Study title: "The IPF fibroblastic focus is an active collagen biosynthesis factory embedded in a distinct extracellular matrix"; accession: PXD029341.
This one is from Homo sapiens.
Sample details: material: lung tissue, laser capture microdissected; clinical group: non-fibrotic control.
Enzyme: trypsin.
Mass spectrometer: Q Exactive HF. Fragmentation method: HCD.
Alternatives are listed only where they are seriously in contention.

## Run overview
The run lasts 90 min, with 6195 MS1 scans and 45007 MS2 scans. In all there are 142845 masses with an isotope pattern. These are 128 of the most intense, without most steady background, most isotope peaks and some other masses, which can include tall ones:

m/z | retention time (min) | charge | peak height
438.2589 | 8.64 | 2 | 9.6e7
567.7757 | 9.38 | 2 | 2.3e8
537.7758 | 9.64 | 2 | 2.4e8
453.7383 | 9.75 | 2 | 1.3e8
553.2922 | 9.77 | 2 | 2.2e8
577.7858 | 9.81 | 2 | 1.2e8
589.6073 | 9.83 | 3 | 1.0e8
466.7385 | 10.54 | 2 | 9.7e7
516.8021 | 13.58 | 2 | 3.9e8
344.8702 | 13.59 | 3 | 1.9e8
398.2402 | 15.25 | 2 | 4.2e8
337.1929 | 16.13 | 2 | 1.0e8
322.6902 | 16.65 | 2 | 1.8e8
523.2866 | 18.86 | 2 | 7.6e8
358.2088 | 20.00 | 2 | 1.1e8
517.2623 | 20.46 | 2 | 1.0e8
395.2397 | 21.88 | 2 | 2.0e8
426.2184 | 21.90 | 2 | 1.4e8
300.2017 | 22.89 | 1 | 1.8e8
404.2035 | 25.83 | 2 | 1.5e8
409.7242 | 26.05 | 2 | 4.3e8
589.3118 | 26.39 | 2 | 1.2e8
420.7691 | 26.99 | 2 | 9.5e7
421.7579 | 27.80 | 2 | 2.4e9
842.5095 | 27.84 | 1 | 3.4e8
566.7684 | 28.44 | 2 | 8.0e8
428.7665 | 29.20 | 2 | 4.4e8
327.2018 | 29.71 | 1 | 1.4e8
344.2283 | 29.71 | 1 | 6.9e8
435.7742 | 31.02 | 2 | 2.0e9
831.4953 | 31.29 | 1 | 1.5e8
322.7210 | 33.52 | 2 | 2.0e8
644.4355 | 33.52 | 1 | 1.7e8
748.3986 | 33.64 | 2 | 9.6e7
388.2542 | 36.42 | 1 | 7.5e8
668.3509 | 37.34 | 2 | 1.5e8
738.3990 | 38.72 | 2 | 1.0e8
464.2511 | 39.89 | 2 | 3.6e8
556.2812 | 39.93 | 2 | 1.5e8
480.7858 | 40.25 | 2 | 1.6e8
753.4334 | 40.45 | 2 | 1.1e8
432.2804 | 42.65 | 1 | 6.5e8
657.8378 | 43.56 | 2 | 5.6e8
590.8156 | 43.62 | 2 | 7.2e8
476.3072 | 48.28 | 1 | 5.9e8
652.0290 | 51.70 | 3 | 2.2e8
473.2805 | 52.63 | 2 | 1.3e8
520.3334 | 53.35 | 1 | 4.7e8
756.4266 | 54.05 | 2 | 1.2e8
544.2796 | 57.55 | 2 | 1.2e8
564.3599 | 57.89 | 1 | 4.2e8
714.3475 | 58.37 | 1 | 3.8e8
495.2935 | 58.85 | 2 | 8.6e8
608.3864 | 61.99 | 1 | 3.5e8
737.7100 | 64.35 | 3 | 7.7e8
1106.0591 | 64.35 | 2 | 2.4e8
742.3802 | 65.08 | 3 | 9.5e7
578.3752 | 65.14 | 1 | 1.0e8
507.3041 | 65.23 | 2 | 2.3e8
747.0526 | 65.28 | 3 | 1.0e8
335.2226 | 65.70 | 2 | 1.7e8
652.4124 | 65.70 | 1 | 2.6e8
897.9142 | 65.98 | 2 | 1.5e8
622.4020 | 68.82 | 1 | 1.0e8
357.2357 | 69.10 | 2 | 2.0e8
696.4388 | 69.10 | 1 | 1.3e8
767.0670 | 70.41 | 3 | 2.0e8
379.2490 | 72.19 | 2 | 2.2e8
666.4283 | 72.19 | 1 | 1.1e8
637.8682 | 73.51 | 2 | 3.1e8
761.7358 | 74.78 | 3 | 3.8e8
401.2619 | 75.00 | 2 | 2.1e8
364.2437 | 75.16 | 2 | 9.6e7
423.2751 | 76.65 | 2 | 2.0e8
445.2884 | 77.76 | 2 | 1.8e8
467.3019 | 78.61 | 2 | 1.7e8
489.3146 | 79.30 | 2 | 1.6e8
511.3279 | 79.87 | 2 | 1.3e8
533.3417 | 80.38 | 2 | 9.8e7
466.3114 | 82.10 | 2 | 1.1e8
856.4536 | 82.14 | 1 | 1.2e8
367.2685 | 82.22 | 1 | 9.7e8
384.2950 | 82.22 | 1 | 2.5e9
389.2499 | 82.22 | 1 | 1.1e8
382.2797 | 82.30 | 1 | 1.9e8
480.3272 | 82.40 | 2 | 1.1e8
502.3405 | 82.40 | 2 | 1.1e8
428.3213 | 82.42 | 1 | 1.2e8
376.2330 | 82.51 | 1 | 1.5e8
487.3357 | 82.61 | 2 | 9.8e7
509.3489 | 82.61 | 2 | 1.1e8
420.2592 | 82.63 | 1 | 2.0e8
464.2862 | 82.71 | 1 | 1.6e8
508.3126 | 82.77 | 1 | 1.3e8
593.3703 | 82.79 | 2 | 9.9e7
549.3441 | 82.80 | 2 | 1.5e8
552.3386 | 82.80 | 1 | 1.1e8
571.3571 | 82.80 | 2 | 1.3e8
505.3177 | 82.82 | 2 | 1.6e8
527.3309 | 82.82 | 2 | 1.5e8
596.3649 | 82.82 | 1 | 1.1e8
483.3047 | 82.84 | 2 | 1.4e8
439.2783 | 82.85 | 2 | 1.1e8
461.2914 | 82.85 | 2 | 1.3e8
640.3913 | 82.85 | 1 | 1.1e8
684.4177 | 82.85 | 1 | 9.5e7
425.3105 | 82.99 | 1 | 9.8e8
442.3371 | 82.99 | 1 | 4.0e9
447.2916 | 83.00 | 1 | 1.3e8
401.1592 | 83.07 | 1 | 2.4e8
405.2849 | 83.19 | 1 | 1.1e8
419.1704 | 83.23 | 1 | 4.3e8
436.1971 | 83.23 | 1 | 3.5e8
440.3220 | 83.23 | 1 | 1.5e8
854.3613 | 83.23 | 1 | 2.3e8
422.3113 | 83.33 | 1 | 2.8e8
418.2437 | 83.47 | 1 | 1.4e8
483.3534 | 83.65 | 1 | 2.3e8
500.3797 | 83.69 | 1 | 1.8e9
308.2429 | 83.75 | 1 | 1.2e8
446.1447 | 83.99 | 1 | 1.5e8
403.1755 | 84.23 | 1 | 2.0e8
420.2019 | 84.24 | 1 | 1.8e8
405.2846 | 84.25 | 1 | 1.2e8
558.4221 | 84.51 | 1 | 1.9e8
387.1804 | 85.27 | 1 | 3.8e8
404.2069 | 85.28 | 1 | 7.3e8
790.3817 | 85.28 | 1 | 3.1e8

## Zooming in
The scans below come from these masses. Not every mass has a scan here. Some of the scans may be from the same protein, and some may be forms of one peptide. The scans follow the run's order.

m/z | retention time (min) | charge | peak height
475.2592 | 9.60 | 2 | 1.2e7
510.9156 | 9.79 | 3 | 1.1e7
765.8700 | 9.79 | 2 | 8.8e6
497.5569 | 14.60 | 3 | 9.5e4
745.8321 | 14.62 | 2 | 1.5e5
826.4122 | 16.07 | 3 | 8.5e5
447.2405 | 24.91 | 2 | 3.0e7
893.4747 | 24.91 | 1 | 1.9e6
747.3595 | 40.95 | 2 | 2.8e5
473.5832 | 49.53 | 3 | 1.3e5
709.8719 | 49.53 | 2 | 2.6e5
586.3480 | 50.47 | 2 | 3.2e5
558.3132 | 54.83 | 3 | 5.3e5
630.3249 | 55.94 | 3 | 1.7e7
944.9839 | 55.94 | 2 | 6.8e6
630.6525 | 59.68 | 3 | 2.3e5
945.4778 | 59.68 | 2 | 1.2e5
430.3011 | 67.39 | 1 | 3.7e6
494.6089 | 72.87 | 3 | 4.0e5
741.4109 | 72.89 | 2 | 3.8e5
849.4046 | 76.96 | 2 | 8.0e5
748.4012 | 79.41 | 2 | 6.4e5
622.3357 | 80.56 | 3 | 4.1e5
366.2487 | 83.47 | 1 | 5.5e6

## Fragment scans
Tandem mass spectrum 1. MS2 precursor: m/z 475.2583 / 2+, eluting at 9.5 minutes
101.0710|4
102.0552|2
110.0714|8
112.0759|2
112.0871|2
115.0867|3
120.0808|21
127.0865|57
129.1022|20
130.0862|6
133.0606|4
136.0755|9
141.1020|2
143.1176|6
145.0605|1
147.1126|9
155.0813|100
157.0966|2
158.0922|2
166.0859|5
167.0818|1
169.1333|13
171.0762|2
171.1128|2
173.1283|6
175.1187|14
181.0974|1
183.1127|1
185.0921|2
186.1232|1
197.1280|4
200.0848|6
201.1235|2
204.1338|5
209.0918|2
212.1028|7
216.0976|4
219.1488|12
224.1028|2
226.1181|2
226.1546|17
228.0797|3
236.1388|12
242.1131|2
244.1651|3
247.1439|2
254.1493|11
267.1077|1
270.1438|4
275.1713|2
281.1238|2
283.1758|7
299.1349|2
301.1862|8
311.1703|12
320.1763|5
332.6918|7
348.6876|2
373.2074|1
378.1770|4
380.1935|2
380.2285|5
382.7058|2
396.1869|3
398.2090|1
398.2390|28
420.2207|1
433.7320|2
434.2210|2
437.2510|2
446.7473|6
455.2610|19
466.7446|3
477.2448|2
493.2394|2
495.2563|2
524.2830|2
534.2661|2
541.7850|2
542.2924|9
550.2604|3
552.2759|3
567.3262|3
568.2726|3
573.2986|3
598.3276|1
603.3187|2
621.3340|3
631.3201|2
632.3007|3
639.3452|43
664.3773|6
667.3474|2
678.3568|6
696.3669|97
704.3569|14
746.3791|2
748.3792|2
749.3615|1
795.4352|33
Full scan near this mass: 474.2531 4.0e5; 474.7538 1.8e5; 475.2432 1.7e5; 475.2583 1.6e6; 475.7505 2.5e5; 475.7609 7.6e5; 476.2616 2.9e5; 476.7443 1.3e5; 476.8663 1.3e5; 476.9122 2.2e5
Best match: GPVGPSGPPGK
Confidence: near certain, 99%
Source protein: Collagen alpha-1(III) chain (COL3A1, P02461)
Peak labels: b2 155.08, y8 696.37, a2 127.09, y7 639.35, y9 795.44, y4 398.24, y1-H2O 129.10, y5 455.26, a3 226.15, internal-PV-CO 169.13, b4 311.17, b3-H2O 236.14, b3 254.15, y6 542.29, y1 147.11, y3 301.19, y3-H2O 283.18, y8-H2O 678.36, y10²⁺ 446.75, y1-NH3 130.09, y2 204.13, y7²⁺ 320.18, y4-H2O 380.23, internal-PV 197.13, y7-H2O 621.33, precursor-NH3²⁺ 466.74, b7 552.28, b6-H2O 477.24, b7-H2O 534.27, internal-GPS 242.11, internal-GPS-H2O 224.10, y8²⁺ 348.69, b6 495.26, b9 746.38, b8-H2O 631.32, internal-PS 185.09, y6-H2O 524.28, internal-PSGPPG 493.24, internal-VG 157.10, internal-GPSG 299.13, internal-SG 145.06, y2-H2O 186.12, internal-PS-H2O 167.08

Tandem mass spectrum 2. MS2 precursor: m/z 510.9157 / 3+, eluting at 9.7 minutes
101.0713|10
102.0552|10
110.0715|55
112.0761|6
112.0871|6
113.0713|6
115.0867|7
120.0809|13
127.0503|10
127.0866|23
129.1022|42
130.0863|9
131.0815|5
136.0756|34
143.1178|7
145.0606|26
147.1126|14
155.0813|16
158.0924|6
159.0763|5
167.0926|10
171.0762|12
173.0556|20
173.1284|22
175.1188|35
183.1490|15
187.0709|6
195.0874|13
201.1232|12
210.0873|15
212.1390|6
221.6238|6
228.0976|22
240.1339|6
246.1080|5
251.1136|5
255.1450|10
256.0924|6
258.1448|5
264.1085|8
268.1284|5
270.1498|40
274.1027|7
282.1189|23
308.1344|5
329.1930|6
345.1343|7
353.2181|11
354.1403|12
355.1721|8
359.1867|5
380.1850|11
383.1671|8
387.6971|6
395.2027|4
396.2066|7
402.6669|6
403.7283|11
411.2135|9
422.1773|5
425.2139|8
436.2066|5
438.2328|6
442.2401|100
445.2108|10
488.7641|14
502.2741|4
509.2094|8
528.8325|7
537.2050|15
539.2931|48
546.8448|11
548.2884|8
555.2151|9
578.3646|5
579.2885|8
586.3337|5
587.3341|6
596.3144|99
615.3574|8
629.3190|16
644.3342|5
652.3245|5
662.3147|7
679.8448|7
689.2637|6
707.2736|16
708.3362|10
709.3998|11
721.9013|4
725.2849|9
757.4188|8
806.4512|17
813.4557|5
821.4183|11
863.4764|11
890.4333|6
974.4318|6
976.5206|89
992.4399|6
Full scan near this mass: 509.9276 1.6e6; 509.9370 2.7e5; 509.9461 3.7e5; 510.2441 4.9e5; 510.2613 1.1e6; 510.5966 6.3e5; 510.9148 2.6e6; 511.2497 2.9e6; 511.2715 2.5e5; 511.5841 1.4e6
Best match: DGTSGHP[Oxidation]GPIGPP[Oxidation]GPR
Confidence: very likely, 90%
Source protein: Collagen alpha-1(III) chain (COL3A1, P02461)
Peak labels: y4 442.24, y6 596.31, y10 976.52, imm(H) 110.07, y5 539.29, y5²⁺ 270.15, y1 175.12, a2 145.06, internal-GP-CO 127.09, internal-SGH 282.12, b2 173.06, y8 806.45, y13²⁺ 629.32, b8-H2O 707.27, internal-GP 155.08, b6-H2O 537.21, y10²⁺ 488.76, internal-GH 195.09, b8-H2O²⁺ 354.14, internal-P[Oxidation]G 171.08, y9 863.48, y8²⁺ 403.73, y7 709.40, y2-NH3 255.15, internal-GH-CO 167.09, b8 725.28, b6 555.22, internal-SGH-H2O 264.11, internal-TSGH 383.17, y6-NH3 579.29, y4-NH3 425.21, y14²⁺ 679.84, b3 274.10, y1-NH3 158.09, y3 329.19, imm(R-NH3) 112.09, b11-H2O 974.43, b9-H2O²⁺ 402.67, b11 992.44, b3-H2O 256.09, internal-P[Oxidation]GPIG 438.23, y4²⁺ 221.62, internal-GT 159.08, a3 246.11, internal-P[Oxidation]GP 268.13, internal-GT-CO 131.08, internal-GHP[Oxidation] 308.13, internal-HP[Oxidation] 251.11

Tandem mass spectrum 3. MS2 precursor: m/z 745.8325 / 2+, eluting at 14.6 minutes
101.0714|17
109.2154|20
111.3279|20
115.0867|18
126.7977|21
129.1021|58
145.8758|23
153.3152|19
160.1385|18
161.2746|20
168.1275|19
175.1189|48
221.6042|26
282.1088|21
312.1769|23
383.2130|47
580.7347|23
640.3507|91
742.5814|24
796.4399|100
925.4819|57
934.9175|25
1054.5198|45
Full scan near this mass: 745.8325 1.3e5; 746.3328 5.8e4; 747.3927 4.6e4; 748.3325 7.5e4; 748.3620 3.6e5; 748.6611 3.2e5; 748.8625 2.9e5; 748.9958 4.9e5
Best match: DSSM[Oxidation]EEGVSAVAHR
Confidence: near certain, 99%
Source protein: V-type proton ATPase 116 kDa subunit a 3 (TCIRG1, Q13488)
Peak labels: y8 796.44, y6 640.35, y9 925.48, y1 175.12, y3 383.21, y10 1054.52, y2 312.18

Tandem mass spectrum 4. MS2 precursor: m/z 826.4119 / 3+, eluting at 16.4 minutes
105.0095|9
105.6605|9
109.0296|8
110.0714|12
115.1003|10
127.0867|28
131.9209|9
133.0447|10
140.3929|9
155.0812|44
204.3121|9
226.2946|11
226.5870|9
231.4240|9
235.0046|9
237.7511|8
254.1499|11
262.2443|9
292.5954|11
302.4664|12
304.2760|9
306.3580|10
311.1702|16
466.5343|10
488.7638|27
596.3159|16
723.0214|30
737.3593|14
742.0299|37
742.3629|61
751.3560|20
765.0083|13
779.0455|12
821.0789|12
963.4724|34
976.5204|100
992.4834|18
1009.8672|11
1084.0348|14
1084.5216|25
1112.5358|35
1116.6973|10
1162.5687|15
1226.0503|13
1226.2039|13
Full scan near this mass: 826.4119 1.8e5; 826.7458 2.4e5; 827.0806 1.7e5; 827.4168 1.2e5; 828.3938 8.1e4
Best match: GPVGPSGPP[Oxidation]GKDGTSGHP[Oxidation]GPIGPP[Oxidation]GPR
Confidence: long shot, 30%
Source protein: Collagen alpha-1(III) chain (COL3A1, P02461), if the peptide is right
Peak labels: y10 976.52, y24³⁺ 13C 742.36, b2 155.08, y24³⁺ 742.03, y24²⁺ 1112.54, y20²⁺ 963.47, a2 127.09, y10²⁺ 488.76, b17²⁺ 751.36, b4 311.17, y6 596.32, y23²⁺ 1084.03, imm(H) 110.07, b3 254.15

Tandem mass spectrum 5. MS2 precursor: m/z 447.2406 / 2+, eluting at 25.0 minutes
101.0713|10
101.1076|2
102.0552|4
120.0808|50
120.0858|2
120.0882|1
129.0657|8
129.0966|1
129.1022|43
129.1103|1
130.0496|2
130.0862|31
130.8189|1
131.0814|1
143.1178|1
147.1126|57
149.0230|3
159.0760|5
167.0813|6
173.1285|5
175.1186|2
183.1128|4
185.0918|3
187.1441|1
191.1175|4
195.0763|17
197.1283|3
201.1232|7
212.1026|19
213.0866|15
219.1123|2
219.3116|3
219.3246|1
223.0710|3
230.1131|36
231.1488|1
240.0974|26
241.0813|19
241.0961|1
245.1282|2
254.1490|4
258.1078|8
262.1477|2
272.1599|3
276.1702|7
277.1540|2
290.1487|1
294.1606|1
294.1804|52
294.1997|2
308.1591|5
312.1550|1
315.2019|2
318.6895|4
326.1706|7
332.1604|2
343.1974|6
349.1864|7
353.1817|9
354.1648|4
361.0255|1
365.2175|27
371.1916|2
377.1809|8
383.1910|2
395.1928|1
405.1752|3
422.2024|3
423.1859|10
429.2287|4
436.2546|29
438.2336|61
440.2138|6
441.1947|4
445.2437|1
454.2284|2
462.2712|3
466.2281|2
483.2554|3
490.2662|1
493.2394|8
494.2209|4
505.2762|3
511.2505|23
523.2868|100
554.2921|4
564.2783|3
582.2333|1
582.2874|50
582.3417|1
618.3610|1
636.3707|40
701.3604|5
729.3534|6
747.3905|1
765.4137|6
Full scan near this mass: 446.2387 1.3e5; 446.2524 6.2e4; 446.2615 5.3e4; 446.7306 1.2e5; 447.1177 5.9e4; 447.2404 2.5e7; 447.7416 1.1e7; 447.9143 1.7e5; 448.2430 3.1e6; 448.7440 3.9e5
Best match: QEISAAFK
Confidence: near certain, 99%
Source protein: Annexin A5 (ANXA5, P08758)
Peak labels: y5 523.29, precursor-H2O²⁺ 438.23, y1 147.11, y2 294.18, b6-H2O 582.29, imm(F) 120.08, y1-H2O 129.10, y6 636.37, a2 230.11, y1-NH3 130.09, y4 436.25, y3 365.22, b2-H2O 240.10, b5-H2O 511.25, b2-NH3 241.08, a1 101.07, b3-H2O 353.18, b2 258.11, internal-SAAF 377.18, internal-IS 201.12, y2-H2O 276.17, y7 765.41, b4-H2O 440.21, b7-H2O 729.35, a3 343.20, internal-SA 159.08, internal-IS-CO 173.13, b3-NH3 354.16, imm(E) 102.06, b4-NH3 441.19, internal-ISA-H2O 254.15, y6²⁺ 318.69, internal-IS-H2O 183.11, internal-AF-CO 191.12, internal-ISA 272.16, y5-H2O 505.28, internal-AF 219.11, y2-NH3 277.15, imm(K) 101.11, b3 371.19, y5²⁺ 262.15, internal-SA-CO 131.08, internal-AAF 290.15, y6-H2O 618.36

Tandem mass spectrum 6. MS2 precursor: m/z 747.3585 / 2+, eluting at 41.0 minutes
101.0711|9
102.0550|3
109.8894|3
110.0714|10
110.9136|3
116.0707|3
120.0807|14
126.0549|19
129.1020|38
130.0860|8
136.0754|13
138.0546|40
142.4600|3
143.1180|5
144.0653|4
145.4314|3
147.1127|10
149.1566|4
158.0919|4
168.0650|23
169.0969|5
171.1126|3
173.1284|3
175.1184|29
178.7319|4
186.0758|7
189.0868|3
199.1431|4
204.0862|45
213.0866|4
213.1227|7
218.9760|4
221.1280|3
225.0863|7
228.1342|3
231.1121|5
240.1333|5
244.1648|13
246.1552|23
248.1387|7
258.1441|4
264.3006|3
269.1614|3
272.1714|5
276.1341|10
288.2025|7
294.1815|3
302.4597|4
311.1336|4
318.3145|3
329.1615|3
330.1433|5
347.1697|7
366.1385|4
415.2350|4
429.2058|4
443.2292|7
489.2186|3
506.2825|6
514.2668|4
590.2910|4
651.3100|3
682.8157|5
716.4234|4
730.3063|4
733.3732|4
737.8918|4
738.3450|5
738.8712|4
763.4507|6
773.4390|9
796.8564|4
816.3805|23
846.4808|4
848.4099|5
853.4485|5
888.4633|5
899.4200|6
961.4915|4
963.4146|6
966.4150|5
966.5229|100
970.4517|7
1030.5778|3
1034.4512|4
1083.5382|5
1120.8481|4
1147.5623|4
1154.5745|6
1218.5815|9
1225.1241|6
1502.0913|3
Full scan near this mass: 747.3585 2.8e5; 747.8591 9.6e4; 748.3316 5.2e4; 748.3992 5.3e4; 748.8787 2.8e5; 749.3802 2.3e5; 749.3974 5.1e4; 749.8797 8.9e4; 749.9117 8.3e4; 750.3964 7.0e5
Best match: QFALAM[Oxidation]PEATGDAR
Confidence: near certain, 99%
Source protein: Probable cysteine--tRNA ligase, mitochondrial (CARS2, Q9HA77)
Peak labels: y1 175.12, y8 816.38, y2 246.16, imm(F) 120.08, b2 276.13, y12 1218.58, a1 101.07, b4-NH3 443.23, y10-CH4SO 970.45, a2 248.14, b3 347.17, y9-CH4SO 899.42, y9 963.41, y12-CH4SO 1154.57, precursor-H2O²⁺ 738.35, b3-NH3 330.14, y11-CH4SO 1083.54, y1-NH3 158.09, y10 1034.45, y6 590.29, b5-NH3 514.27, imm(E) 102.06, b3-H2O 329.16

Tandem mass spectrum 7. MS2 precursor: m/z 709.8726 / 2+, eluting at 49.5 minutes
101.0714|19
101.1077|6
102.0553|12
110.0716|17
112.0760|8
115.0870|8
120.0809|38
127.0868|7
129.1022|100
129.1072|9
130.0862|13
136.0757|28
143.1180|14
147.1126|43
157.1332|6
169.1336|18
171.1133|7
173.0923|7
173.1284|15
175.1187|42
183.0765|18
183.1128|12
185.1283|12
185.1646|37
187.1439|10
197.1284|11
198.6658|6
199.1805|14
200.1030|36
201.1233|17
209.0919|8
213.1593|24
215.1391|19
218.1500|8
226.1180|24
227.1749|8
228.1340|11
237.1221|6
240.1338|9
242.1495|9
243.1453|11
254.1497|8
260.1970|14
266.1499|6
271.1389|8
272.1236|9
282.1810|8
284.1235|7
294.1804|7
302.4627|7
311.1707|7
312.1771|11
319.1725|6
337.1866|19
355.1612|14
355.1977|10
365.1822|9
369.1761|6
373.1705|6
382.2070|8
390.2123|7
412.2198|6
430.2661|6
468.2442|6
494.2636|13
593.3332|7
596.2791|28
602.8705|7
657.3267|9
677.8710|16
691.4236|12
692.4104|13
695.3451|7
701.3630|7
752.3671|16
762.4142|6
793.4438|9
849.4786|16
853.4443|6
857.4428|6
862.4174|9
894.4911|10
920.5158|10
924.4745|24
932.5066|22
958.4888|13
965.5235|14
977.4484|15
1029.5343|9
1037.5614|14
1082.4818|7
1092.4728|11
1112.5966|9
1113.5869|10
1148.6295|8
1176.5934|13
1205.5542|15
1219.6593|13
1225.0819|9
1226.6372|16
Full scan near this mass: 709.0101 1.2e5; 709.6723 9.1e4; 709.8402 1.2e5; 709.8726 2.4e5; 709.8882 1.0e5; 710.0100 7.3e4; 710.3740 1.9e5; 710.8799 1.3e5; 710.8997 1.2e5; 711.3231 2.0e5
Best match: KNFATSLYSM[Oxidation]IK
Confidence: near certain, 99%
Source protein: Annexin A5 (ANXA5, P08758)
Peak labels: y1-H2O 129.10, y1 147.11, imm(F) 120.08, imm(Y) 136.08, b2-NH3 226.12, precursor-CH4SO²⁺ 677.87, y11-CH4SO 1226.64, y2 260.20, y9-CH4SO 965.52, y4 494.26, y1-NH3 130.09, y10 1176.59, y8 958.49, b2 243.15, y8-CH4SO 894.49, y9 1029.53, y10-CH4SO 1112.60, y5 657.33, y7-CH4SO 793.44, b3 390.21, precursor-NH3²⁺ 701.36, a1 101.11, y4-CH4SO 430.27, b7 762.41, y7 857.44

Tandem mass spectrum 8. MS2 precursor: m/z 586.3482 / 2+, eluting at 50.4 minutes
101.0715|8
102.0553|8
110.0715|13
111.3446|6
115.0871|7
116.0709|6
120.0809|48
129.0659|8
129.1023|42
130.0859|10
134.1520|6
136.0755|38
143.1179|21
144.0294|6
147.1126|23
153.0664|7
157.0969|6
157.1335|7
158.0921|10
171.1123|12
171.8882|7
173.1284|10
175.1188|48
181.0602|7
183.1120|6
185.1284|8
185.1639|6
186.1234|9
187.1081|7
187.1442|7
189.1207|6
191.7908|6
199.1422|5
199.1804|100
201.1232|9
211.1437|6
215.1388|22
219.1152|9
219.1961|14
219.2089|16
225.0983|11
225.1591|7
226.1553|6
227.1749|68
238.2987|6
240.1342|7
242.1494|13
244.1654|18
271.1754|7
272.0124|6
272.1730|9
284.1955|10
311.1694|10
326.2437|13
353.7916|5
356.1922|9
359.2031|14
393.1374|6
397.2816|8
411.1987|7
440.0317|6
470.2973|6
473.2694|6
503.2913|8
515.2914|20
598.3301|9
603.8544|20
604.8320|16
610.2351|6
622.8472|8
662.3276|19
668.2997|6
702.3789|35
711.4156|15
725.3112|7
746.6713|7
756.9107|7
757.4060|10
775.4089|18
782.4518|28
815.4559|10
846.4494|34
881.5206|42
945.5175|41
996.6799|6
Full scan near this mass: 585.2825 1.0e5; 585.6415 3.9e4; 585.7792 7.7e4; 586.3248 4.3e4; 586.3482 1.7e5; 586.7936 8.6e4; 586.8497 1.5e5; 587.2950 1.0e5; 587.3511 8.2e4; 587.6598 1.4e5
Best match: LIVALM[Oxidation]K[Formyl]PSR
Confidence: very likely, 90%
Source protein: Annexin A5 (ANXA5, P08758)
Peak labels: a2 199.18, b2 227.17, y1 175.12, y8-CH4SO 881.52, y8 945.52, y7 846.45, y7-CH4SO 782.45, y4 515.29, y5 662.33, y6 775.41, y6-CH4SO 711.42, y3 359.20, b3 326.24, y6-H2O 757.41, internal-IVA 284.20, y1-NH3 158.09, y5-CH4SO 598.33, b4 397.28

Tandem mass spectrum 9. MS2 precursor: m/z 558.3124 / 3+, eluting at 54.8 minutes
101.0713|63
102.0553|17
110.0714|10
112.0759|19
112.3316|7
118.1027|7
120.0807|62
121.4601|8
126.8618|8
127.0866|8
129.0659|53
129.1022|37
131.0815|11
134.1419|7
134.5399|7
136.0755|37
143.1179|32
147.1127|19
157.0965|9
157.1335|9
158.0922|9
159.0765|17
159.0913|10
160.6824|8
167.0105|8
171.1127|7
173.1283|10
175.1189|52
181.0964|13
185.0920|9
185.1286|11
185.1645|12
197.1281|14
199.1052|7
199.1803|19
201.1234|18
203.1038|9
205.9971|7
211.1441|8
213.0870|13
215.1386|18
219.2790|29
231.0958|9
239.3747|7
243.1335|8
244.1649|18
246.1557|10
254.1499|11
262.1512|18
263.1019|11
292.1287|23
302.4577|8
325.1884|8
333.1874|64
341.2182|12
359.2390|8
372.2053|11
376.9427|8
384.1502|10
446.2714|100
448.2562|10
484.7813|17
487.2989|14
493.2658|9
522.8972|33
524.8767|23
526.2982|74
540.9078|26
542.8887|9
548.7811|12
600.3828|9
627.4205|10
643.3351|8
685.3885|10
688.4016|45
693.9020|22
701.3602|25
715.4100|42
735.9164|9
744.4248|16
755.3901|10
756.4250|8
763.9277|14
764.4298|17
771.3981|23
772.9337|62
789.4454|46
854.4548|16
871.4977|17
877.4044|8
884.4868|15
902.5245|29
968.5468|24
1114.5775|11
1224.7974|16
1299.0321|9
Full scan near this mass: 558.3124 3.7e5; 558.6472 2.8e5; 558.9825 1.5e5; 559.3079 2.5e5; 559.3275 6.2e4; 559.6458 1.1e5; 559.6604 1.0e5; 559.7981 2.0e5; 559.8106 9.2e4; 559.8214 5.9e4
Best match: GAGTNEK[Methyl]VLTEIIASR
Confidence: likely, 75%
Also possible: GAGTNE[Methyl]KVLTEIIASR [long shot, 15%]
The peaks do not settle the modification site.
Source protein: Annexin A5 (ANXA5, P08758)
Peak labels under the best match: y4 446.27, y3 333.19, a2 101.07, y14²⁺ 772.93, b2 129.07, y1 175.12, y7 789.45, y6 688.40, y8 902.52, b8 771.40, y12²⁺ 693.90, y2 262.15, y14-NH3²⁺ 764.43, imm(E) 102.06, y13²⁺ 744.42, b9 884.49, y14-H2O²⁺ 763.93, b11-H2O²⁺ 548.78, b11 1114.58, y12-NH3²⁺ 685.39, b5-NH3 384.15, b10²⁺ 493.27, y13-NH3²⁺ 735.92, a3 158.09

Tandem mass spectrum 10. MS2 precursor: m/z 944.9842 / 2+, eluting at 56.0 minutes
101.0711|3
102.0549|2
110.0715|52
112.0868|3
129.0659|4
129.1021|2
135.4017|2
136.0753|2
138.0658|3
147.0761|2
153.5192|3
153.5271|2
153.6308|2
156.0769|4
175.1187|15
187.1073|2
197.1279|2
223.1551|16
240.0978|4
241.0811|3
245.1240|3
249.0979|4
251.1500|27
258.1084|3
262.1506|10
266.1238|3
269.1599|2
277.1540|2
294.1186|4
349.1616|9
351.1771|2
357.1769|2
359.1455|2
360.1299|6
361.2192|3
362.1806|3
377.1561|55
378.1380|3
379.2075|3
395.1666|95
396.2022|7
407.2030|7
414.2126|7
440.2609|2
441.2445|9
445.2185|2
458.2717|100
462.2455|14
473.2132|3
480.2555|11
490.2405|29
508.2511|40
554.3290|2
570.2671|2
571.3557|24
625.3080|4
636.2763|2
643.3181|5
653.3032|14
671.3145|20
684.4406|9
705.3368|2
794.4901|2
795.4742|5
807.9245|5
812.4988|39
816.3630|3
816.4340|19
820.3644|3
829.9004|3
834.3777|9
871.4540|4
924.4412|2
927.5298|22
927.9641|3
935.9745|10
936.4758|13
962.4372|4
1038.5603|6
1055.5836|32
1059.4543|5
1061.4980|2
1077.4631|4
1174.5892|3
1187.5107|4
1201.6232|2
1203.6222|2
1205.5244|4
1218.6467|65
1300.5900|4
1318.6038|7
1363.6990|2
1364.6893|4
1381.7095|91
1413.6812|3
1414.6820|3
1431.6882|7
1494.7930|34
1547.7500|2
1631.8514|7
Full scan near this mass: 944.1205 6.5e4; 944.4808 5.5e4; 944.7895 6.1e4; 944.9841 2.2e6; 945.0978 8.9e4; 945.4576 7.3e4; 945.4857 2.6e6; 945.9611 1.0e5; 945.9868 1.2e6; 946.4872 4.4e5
Best match: EQHLYYQDQLLPVSR
Confidence: near certain, 99%
Source protein: Tryptase beta-2 (TPSB2, P20231) (or a close relative)
Peak labels: y4 458.27, b3 395.17, y11 1381.71, y10 1218.65, b3-H2O 377.16, imm(H) 110.07, b4 508.25, y7 812.50, y12 1494.79, y9 1055.58, b4-H2O 490.24, internal-HL 251.15, y5 571.36, y8 927.53, b5 671.31, y13²⁺ 816.43, internal-HL-CO 223.16, y1 175.12, b5-H2O 653.30, precursor-NH3²⁺ 936.48, a4 480.26, y2 262.15, precursor-H2O²⁺ 935.97, y4-NH3 441.24, b6 834.38, y6 684.44, b10 1318.60, internal-HLY 414.21, b11 1431.69, y13 1631.85, y9-NH3 1038.56, y7-NH3 795.47, a5 643.32, y13-NH3²⁺ 807.92, b8-H2O 1059.45, b2-H2O 240.10, y14-H2O²⁺ 871.45, b10-H2O 1300.59, b9 1205.52, b9-H2O 1187.51, b8 1077.46, b7 962.44, y11-NH3 1364.69, b11-H2O 13C 1414.68, internal-QH 266.12, y2-NH3 245.12, b2 258.11, b11-H2O 1413.68, internal-QHL 379.21, b6-H2O 816.36, imm(Q) 101.07, y3 361.22, imm(R-NH3) 112.09, b2-NH3 241.08, b3-NH3 378.14, b7-NH3²⁺ 473.21, internal-PV 197.13, imm(Y) 136.08, internal-VS 187.11, a1 102.05, y7-H2O 794.49, y4-H2O 440.26, y5-NH3 554.33, internal-DQL 357.18, y10-NH3 1201.62, internal-LY 277.15, y11-H2O 1363.70

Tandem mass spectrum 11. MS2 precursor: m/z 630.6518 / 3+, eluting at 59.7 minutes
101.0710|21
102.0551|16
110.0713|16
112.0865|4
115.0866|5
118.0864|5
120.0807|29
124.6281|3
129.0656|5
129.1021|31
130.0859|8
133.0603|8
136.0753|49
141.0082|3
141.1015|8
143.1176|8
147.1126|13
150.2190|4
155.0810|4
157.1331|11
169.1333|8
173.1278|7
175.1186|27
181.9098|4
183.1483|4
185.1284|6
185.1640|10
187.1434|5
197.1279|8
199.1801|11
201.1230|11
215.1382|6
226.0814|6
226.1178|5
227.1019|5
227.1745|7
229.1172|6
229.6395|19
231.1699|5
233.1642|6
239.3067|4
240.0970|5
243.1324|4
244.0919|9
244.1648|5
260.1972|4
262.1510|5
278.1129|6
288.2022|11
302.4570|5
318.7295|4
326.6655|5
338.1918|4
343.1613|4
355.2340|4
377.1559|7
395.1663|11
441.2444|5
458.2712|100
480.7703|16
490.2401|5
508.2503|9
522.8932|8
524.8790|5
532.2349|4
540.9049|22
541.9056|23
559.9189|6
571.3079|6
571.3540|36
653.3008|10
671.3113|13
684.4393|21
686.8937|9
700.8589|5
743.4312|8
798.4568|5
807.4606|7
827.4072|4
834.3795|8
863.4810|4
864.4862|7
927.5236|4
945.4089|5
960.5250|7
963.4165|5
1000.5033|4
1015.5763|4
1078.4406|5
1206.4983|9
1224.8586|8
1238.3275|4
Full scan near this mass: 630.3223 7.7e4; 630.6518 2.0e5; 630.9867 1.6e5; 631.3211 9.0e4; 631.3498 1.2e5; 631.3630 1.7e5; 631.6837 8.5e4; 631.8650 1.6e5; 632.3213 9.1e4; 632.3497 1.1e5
Against scan 10, this peptide measures about 0.98 Da heavier. Recurring here: scan 10's b5, b6, y1, y2, y4, y5, y6 and y8. Moved by the same mass: that scan's b7 to 963.42, b8 to 1078.44, b9 to 1206.50.
Best match: EQHLYYQ[Deamidated]DQLLPVSR
Confidence: near certain, 99%
Source protein: Tryptase beta-2 (TPSB2, P20231) (or a close relative)
Peak labels: y4 458.27, imm(Y) 136.08, y5 571.35, y1 175.12, y6 684.44, imm(Q) 101.07, y4²⁺ 229.64, a1 102.06, imm(H) 110.07, b5 671.31, internal-LL-CO 199.18, b3 395.17, b5-H2O 653.30, b9 1206.50, b4 508.25, internal-DQ 244.09, internal-PV 197.13, b6 834.38, internal-PV-CO 169.13, b3-H2O 377.16, internal-LL 227.17, b7 963.42, b7-H2O 945.41, y4-NH3 441.24, b8 1078.44, b2-H2O 240.10, b4-H2O 490.24, y2 262.15, y8 927.52, imm(R-NH3) 112.09, internal-QLL 355.23

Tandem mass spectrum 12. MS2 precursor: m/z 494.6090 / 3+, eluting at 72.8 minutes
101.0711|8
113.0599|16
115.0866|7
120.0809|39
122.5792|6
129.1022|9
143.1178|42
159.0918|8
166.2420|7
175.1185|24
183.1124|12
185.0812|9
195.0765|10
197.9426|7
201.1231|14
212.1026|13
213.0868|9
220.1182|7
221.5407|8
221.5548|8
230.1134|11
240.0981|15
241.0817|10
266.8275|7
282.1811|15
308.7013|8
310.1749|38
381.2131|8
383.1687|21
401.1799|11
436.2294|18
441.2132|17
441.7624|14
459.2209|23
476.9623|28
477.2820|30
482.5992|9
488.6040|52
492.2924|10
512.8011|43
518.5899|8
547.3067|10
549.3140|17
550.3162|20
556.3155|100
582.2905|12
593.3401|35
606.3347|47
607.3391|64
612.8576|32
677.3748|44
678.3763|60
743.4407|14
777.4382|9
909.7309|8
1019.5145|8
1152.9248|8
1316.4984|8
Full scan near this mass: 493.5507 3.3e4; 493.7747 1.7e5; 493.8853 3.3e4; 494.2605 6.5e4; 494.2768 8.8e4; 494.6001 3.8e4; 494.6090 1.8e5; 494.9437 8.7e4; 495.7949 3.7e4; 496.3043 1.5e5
Best match: QEISAAFK[Methyl]TLFGR
Confidence: very likely, 90%
Source protein: Annexin A5 (ANXA5, P08758)
Peak labels: y10²⁺ 556.32, precursor-H2O³⁺ 488.60, y12²⁺ 677.37, y9²⁺ 512.80, imm(F) 120.08, y5 593.34, y11²⁺ 612.86, y8²⁺ 477.28, y1 175.12, b2-H2O 240.10, internal-IS 201.12, y7²⁺ 441.76, b6-H2O 582.29, internal-IS-H2O 183.11, a2 230.11, b2-NH3 241.08, y10-H2O²⁺ 547.31, y4 492.29, a1 101.07

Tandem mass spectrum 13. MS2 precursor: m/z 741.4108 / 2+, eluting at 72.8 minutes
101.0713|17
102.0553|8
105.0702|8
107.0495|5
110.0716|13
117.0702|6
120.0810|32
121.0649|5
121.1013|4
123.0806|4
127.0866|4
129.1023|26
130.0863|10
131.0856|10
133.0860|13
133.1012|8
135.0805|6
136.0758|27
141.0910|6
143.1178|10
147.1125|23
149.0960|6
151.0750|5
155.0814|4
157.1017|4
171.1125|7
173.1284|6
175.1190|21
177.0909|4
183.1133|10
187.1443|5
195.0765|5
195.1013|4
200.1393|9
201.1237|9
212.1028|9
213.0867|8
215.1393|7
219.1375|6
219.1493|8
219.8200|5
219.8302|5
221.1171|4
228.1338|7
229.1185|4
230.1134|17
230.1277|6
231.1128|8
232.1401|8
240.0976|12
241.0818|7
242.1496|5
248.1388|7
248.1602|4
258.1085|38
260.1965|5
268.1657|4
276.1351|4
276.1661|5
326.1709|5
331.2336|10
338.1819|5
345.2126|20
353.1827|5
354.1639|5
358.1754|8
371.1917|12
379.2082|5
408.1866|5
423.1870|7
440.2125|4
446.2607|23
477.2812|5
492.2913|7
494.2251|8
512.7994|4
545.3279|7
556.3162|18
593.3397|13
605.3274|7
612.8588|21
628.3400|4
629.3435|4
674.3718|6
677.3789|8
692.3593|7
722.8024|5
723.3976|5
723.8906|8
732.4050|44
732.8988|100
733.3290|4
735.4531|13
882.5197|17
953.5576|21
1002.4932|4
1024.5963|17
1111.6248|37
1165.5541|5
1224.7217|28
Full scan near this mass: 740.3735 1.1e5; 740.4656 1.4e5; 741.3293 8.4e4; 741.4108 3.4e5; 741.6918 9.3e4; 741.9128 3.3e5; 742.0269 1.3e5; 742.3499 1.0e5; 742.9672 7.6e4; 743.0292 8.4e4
Same neutral mass as scan 12, at another charge and at about the same time. The peaks in common include that scan's y1, y4, y5, y8²⁺, y9²⁺, y10²⁺, y11²⁺ and y12²⁺.
Best match: QEISAAFK[Methyl]TLFGR
Confidence: very likely, 90%
Source protein: Annexin A5 (ANXA5, P08758)
Peak labels: precursor-NH3²⁺ 732.90, precursor-H2O²⁺ 732.41, b2 258.11, y10 1111.62, imm(F) 120.08, y1 175.12, y11²⁺ 612.86, y8 953.56, y10²⁺ 556.32, y7 882.52, y9 1024.60, a2 230.11, a1 101.07, y5 593.34, y6 735.45, b2-H2O 240.10, b3 371.19, internal-IS-H2O 183.11, internal-IS 201.12, imm(E) 102.06, y12²⁺ 677.38, y2 232.14, y4 492.29, internal-TL 215.14, b2-NH3 241.08, internal-IS-CO 173.13, b3-H2O 353.18, y3 379.21, internal-TL-CO 187.14, b3-NH3 354.16, y8²⁺ 477.28, b4-H2O 440.21, y9²⁺ 512.80

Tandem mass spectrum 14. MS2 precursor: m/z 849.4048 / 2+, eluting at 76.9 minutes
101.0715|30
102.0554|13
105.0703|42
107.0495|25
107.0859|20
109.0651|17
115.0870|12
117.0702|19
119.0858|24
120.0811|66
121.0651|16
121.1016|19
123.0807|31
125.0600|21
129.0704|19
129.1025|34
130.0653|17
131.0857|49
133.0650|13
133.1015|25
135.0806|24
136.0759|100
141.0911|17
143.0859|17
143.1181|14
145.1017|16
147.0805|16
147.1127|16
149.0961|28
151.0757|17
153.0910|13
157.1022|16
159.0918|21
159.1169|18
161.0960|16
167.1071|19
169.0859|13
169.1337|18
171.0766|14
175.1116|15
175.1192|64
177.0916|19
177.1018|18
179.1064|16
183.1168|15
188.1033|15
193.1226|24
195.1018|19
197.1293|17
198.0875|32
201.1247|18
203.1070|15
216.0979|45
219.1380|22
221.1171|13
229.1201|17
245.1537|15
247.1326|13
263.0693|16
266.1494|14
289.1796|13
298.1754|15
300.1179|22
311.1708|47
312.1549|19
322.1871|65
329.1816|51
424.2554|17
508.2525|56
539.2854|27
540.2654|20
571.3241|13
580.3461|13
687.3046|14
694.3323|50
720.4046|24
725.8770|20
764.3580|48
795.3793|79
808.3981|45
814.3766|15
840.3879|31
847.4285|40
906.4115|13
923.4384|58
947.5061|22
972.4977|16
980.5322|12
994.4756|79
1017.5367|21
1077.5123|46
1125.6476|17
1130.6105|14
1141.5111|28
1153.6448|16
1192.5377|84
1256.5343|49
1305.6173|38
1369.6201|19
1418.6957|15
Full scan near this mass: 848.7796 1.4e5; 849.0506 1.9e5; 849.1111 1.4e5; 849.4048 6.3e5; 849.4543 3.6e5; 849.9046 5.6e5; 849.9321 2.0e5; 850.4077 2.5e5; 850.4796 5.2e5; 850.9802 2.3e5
Best match: QSLLDM[Oxidation]AQTWGEFR
Confidence: near certain, 99%
Source protein: Branched-chain-amino-acid aminotransferase, mitochondrial (BCAT2, O15382)
Peak labels: y10-CH4SO 1192.54, y8 994.48, y6 795.38, imm(F) 120.08, y2 322.19, y1 175.12, y7 923.44, y4 508.25, b3 329.18, y5 694.33, y10 1256.53, b3-H2O 311.17, y9-CH4SO 1077.51, b2 216.10, y11-CH4SO 1305.62, b2-H2O 198.09, a1 101.07, y9 1141.51, b5-H2O 539.29, imm(W) 159.09, b5-NH3 540.27, b3-NH3 312.15, y11 1369.62, b4-H2O 424.26, a2 188.10, b6-NH3 687.30, y7-NH3 906.41, imm(E) 102.06

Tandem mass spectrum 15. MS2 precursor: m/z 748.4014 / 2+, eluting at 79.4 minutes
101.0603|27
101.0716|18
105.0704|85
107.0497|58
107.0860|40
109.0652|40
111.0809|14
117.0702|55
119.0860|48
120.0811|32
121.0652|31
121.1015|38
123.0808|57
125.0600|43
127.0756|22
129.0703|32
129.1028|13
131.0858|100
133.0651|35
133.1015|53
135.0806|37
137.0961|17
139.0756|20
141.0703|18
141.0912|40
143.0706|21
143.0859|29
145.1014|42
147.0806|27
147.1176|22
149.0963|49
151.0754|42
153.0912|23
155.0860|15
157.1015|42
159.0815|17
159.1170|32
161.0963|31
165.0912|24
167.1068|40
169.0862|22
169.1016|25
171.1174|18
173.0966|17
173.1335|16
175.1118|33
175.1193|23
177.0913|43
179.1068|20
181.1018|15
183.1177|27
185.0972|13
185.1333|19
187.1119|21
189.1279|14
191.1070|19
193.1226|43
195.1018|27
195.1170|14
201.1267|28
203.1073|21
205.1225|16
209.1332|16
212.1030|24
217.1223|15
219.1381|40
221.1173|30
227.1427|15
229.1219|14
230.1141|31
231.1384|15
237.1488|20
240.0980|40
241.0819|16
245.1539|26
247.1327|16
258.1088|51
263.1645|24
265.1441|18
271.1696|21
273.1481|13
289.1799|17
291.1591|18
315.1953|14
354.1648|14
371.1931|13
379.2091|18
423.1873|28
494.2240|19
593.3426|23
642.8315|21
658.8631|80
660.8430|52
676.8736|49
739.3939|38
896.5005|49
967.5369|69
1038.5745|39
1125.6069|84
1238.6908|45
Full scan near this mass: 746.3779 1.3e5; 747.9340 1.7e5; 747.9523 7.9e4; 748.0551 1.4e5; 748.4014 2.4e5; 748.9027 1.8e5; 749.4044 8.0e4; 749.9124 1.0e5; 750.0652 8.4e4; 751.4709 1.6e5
Compared with scan 13, this peptide measures about 13.98 Da heavier. The peaks in common include scan 13's b2, b3, y1, y3 and y5. Shifted by that mass: scan 13's y7 to 896.50, y8 to 967.54, y9 to 1038.57, y10 to 1125.61.
Best match: QEISAAFK[Formyl]TLFGR
Confidence: very likely, 90%
Source protein: Annexin A5 (ANXA5, P08758)
Peak labels: y10 1125.61, y8 967.54, b2 258.11, y7 896.50, y11 1238.69, b2-H2O 240.10, y9 1038.57, precursor-H2O²⁺ 739.39, imm(F) 120.08, a2 230.11, y5 593.34, y1 175.12, a1 101.07, y3 379.21, b2-NH3 241.08, b3-NH3 354.16, b3 371.19

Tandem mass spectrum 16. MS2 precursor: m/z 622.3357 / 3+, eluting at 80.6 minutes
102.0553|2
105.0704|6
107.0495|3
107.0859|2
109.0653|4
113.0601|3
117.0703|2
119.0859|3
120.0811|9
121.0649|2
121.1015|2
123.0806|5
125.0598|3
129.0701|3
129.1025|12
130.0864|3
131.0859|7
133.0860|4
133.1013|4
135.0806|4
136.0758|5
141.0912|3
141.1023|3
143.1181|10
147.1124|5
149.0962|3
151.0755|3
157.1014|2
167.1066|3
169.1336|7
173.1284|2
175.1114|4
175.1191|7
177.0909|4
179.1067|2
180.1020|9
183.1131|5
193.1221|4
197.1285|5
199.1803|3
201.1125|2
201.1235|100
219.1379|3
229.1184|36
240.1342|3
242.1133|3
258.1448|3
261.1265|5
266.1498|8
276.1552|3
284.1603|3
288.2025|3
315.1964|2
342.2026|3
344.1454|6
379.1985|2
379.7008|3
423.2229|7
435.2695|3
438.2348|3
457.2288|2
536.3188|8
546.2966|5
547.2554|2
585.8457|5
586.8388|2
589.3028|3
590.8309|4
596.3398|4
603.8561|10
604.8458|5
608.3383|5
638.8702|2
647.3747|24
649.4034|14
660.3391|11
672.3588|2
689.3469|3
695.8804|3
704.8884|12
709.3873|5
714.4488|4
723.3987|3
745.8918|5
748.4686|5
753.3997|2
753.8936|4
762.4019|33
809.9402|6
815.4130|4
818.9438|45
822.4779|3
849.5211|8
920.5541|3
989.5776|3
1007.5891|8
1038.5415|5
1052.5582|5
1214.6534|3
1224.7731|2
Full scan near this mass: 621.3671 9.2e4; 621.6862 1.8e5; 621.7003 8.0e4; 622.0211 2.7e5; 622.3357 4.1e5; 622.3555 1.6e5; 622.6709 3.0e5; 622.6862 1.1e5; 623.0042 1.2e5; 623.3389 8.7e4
Best match: DLLDDLK[Methyl]SELTGKFEK
Confidence: likely, 70%
Also possible: DLLDDLKSE[Methyl]LTGKFEK [long shot, 15%]
The peaks do not settle the modification site.
Source protein: Annexin A5 (ANXA5, P08758)
Peak labels under the best match: a2 201.12, y14²⁺ 818.94, b2 229.12, y13²⁺ 762.40, y11²⁺ 647.37, y12²⁺ 704.89, y1-H2O 129.10, imm(F) 120.08, y3 423.22, internal-LDD 344.15, y14-H2O²⁺ 809.94, y1 147.11, y9 1038.54, y5 608.34, y14³⁺ 546.30, y6 709.39, y10²⁺ 590.83, y13-NH3²⁺ 753.89, y1-NH3 130.09, y2 276.16, y2-H2O 258.14, y7 822.48, y12-H2O²⁺ 695.88, b3 342.20, y13-H2O²⁺ 753.40, b4 457.23, imm(E) 102.06

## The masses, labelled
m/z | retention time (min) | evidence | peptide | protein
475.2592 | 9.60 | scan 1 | GPVGPSGPPGK | COL3A1
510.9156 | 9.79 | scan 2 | DGTSGHP[Oxidation]GPIGPP[Oxidation]GPR | COL3A1
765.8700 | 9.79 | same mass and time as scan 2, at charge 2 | DGTSGHP[Oxidation]GPIGPP[Oxidation]GPR | COL3A1
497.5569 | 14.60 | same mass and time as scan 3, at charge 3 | DSSM[Oxidation]EEGVSAVAHR | TCIRG1
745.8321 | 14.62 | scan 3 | DSSM[Oxidation]EEGVSAVAHR | TCIRG1
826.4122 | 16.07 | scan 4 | GPVGPSGPP[Oxidation]GKDGTSGHP[Oxidation]GPIGPP[Oxidation]GPR (only a guess) | COL3A1, if the peptide is right
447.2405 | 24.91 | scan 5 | QEISAAFK | ANXA5
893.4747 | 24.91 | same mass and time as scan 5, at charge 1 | QEISAAFK | ANXA5
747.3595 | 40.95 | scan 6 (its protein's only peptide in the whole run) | QFALAM[Oxidation]PEATGDAR | CARS2 (rests on one peptide)
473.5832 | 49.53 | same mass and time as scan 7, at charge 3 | KNFATSLYSM[Oxidation]IK | ANXA5
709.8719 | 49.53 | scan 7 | KNFATSLYSM[Oxidation]IK | ANXA5
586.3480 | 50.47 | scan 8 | LIVALM[Oxidation]K[Formyl]PSR | ANXA5
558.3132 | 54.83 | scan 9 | GAGTNEK[Methyl]VLTEIIASR (site uncertain) | ANXA5
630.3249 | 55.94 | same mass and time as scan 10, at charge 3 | EQHLYYQDQLLPVSR | TPSB2 (or a close relative)
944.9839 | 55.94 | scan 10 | EQHLYYQDQLLPVSR | TPSB2 (or a close relative)
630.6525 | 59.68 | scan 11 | EQHLYYQ[Deamidated]DQLLPVSR | TPSB2 (or a close relative)
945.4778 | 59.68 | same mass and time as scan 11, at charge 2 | EQHLYYQ[Deamidated]DQLLPVSR | TPSB2 (or a close relative)
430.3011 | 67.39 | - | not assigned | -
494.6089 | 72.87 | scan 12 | QEISAAFK[Methyl]TLFGR | ANXA5
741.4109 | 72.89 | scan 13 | QEISAAFK[Methyl]TLFGR | ANXA5
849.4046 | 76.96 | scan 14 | QSLLDM[Oxidation]AQTWGEFR | BCAT2
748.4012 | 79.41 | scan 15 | QEISAAFK[Formyl]TLFGR | ANXA5
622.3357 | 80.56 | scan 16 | DLLDDLK[Methyl]SELTGKFEK (site uncertain) | ANXA5
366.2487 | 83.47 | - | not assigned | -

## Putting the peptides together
- Scans 1 and 2: 2 peptides of Collagen alpha-1(III) chain (COL3A1, P02461). These scans cover residues 1140-1166 of its 1466 residues. Scan 4 may belong here too.
- Scans 5, 7, 8, 9, 12, 13, 15 and 16: 6 peptides of Annexin A5 (ANXA5, P08758). These scans cover residues 51-89, 102-117 and 290-301 of its 320 residues.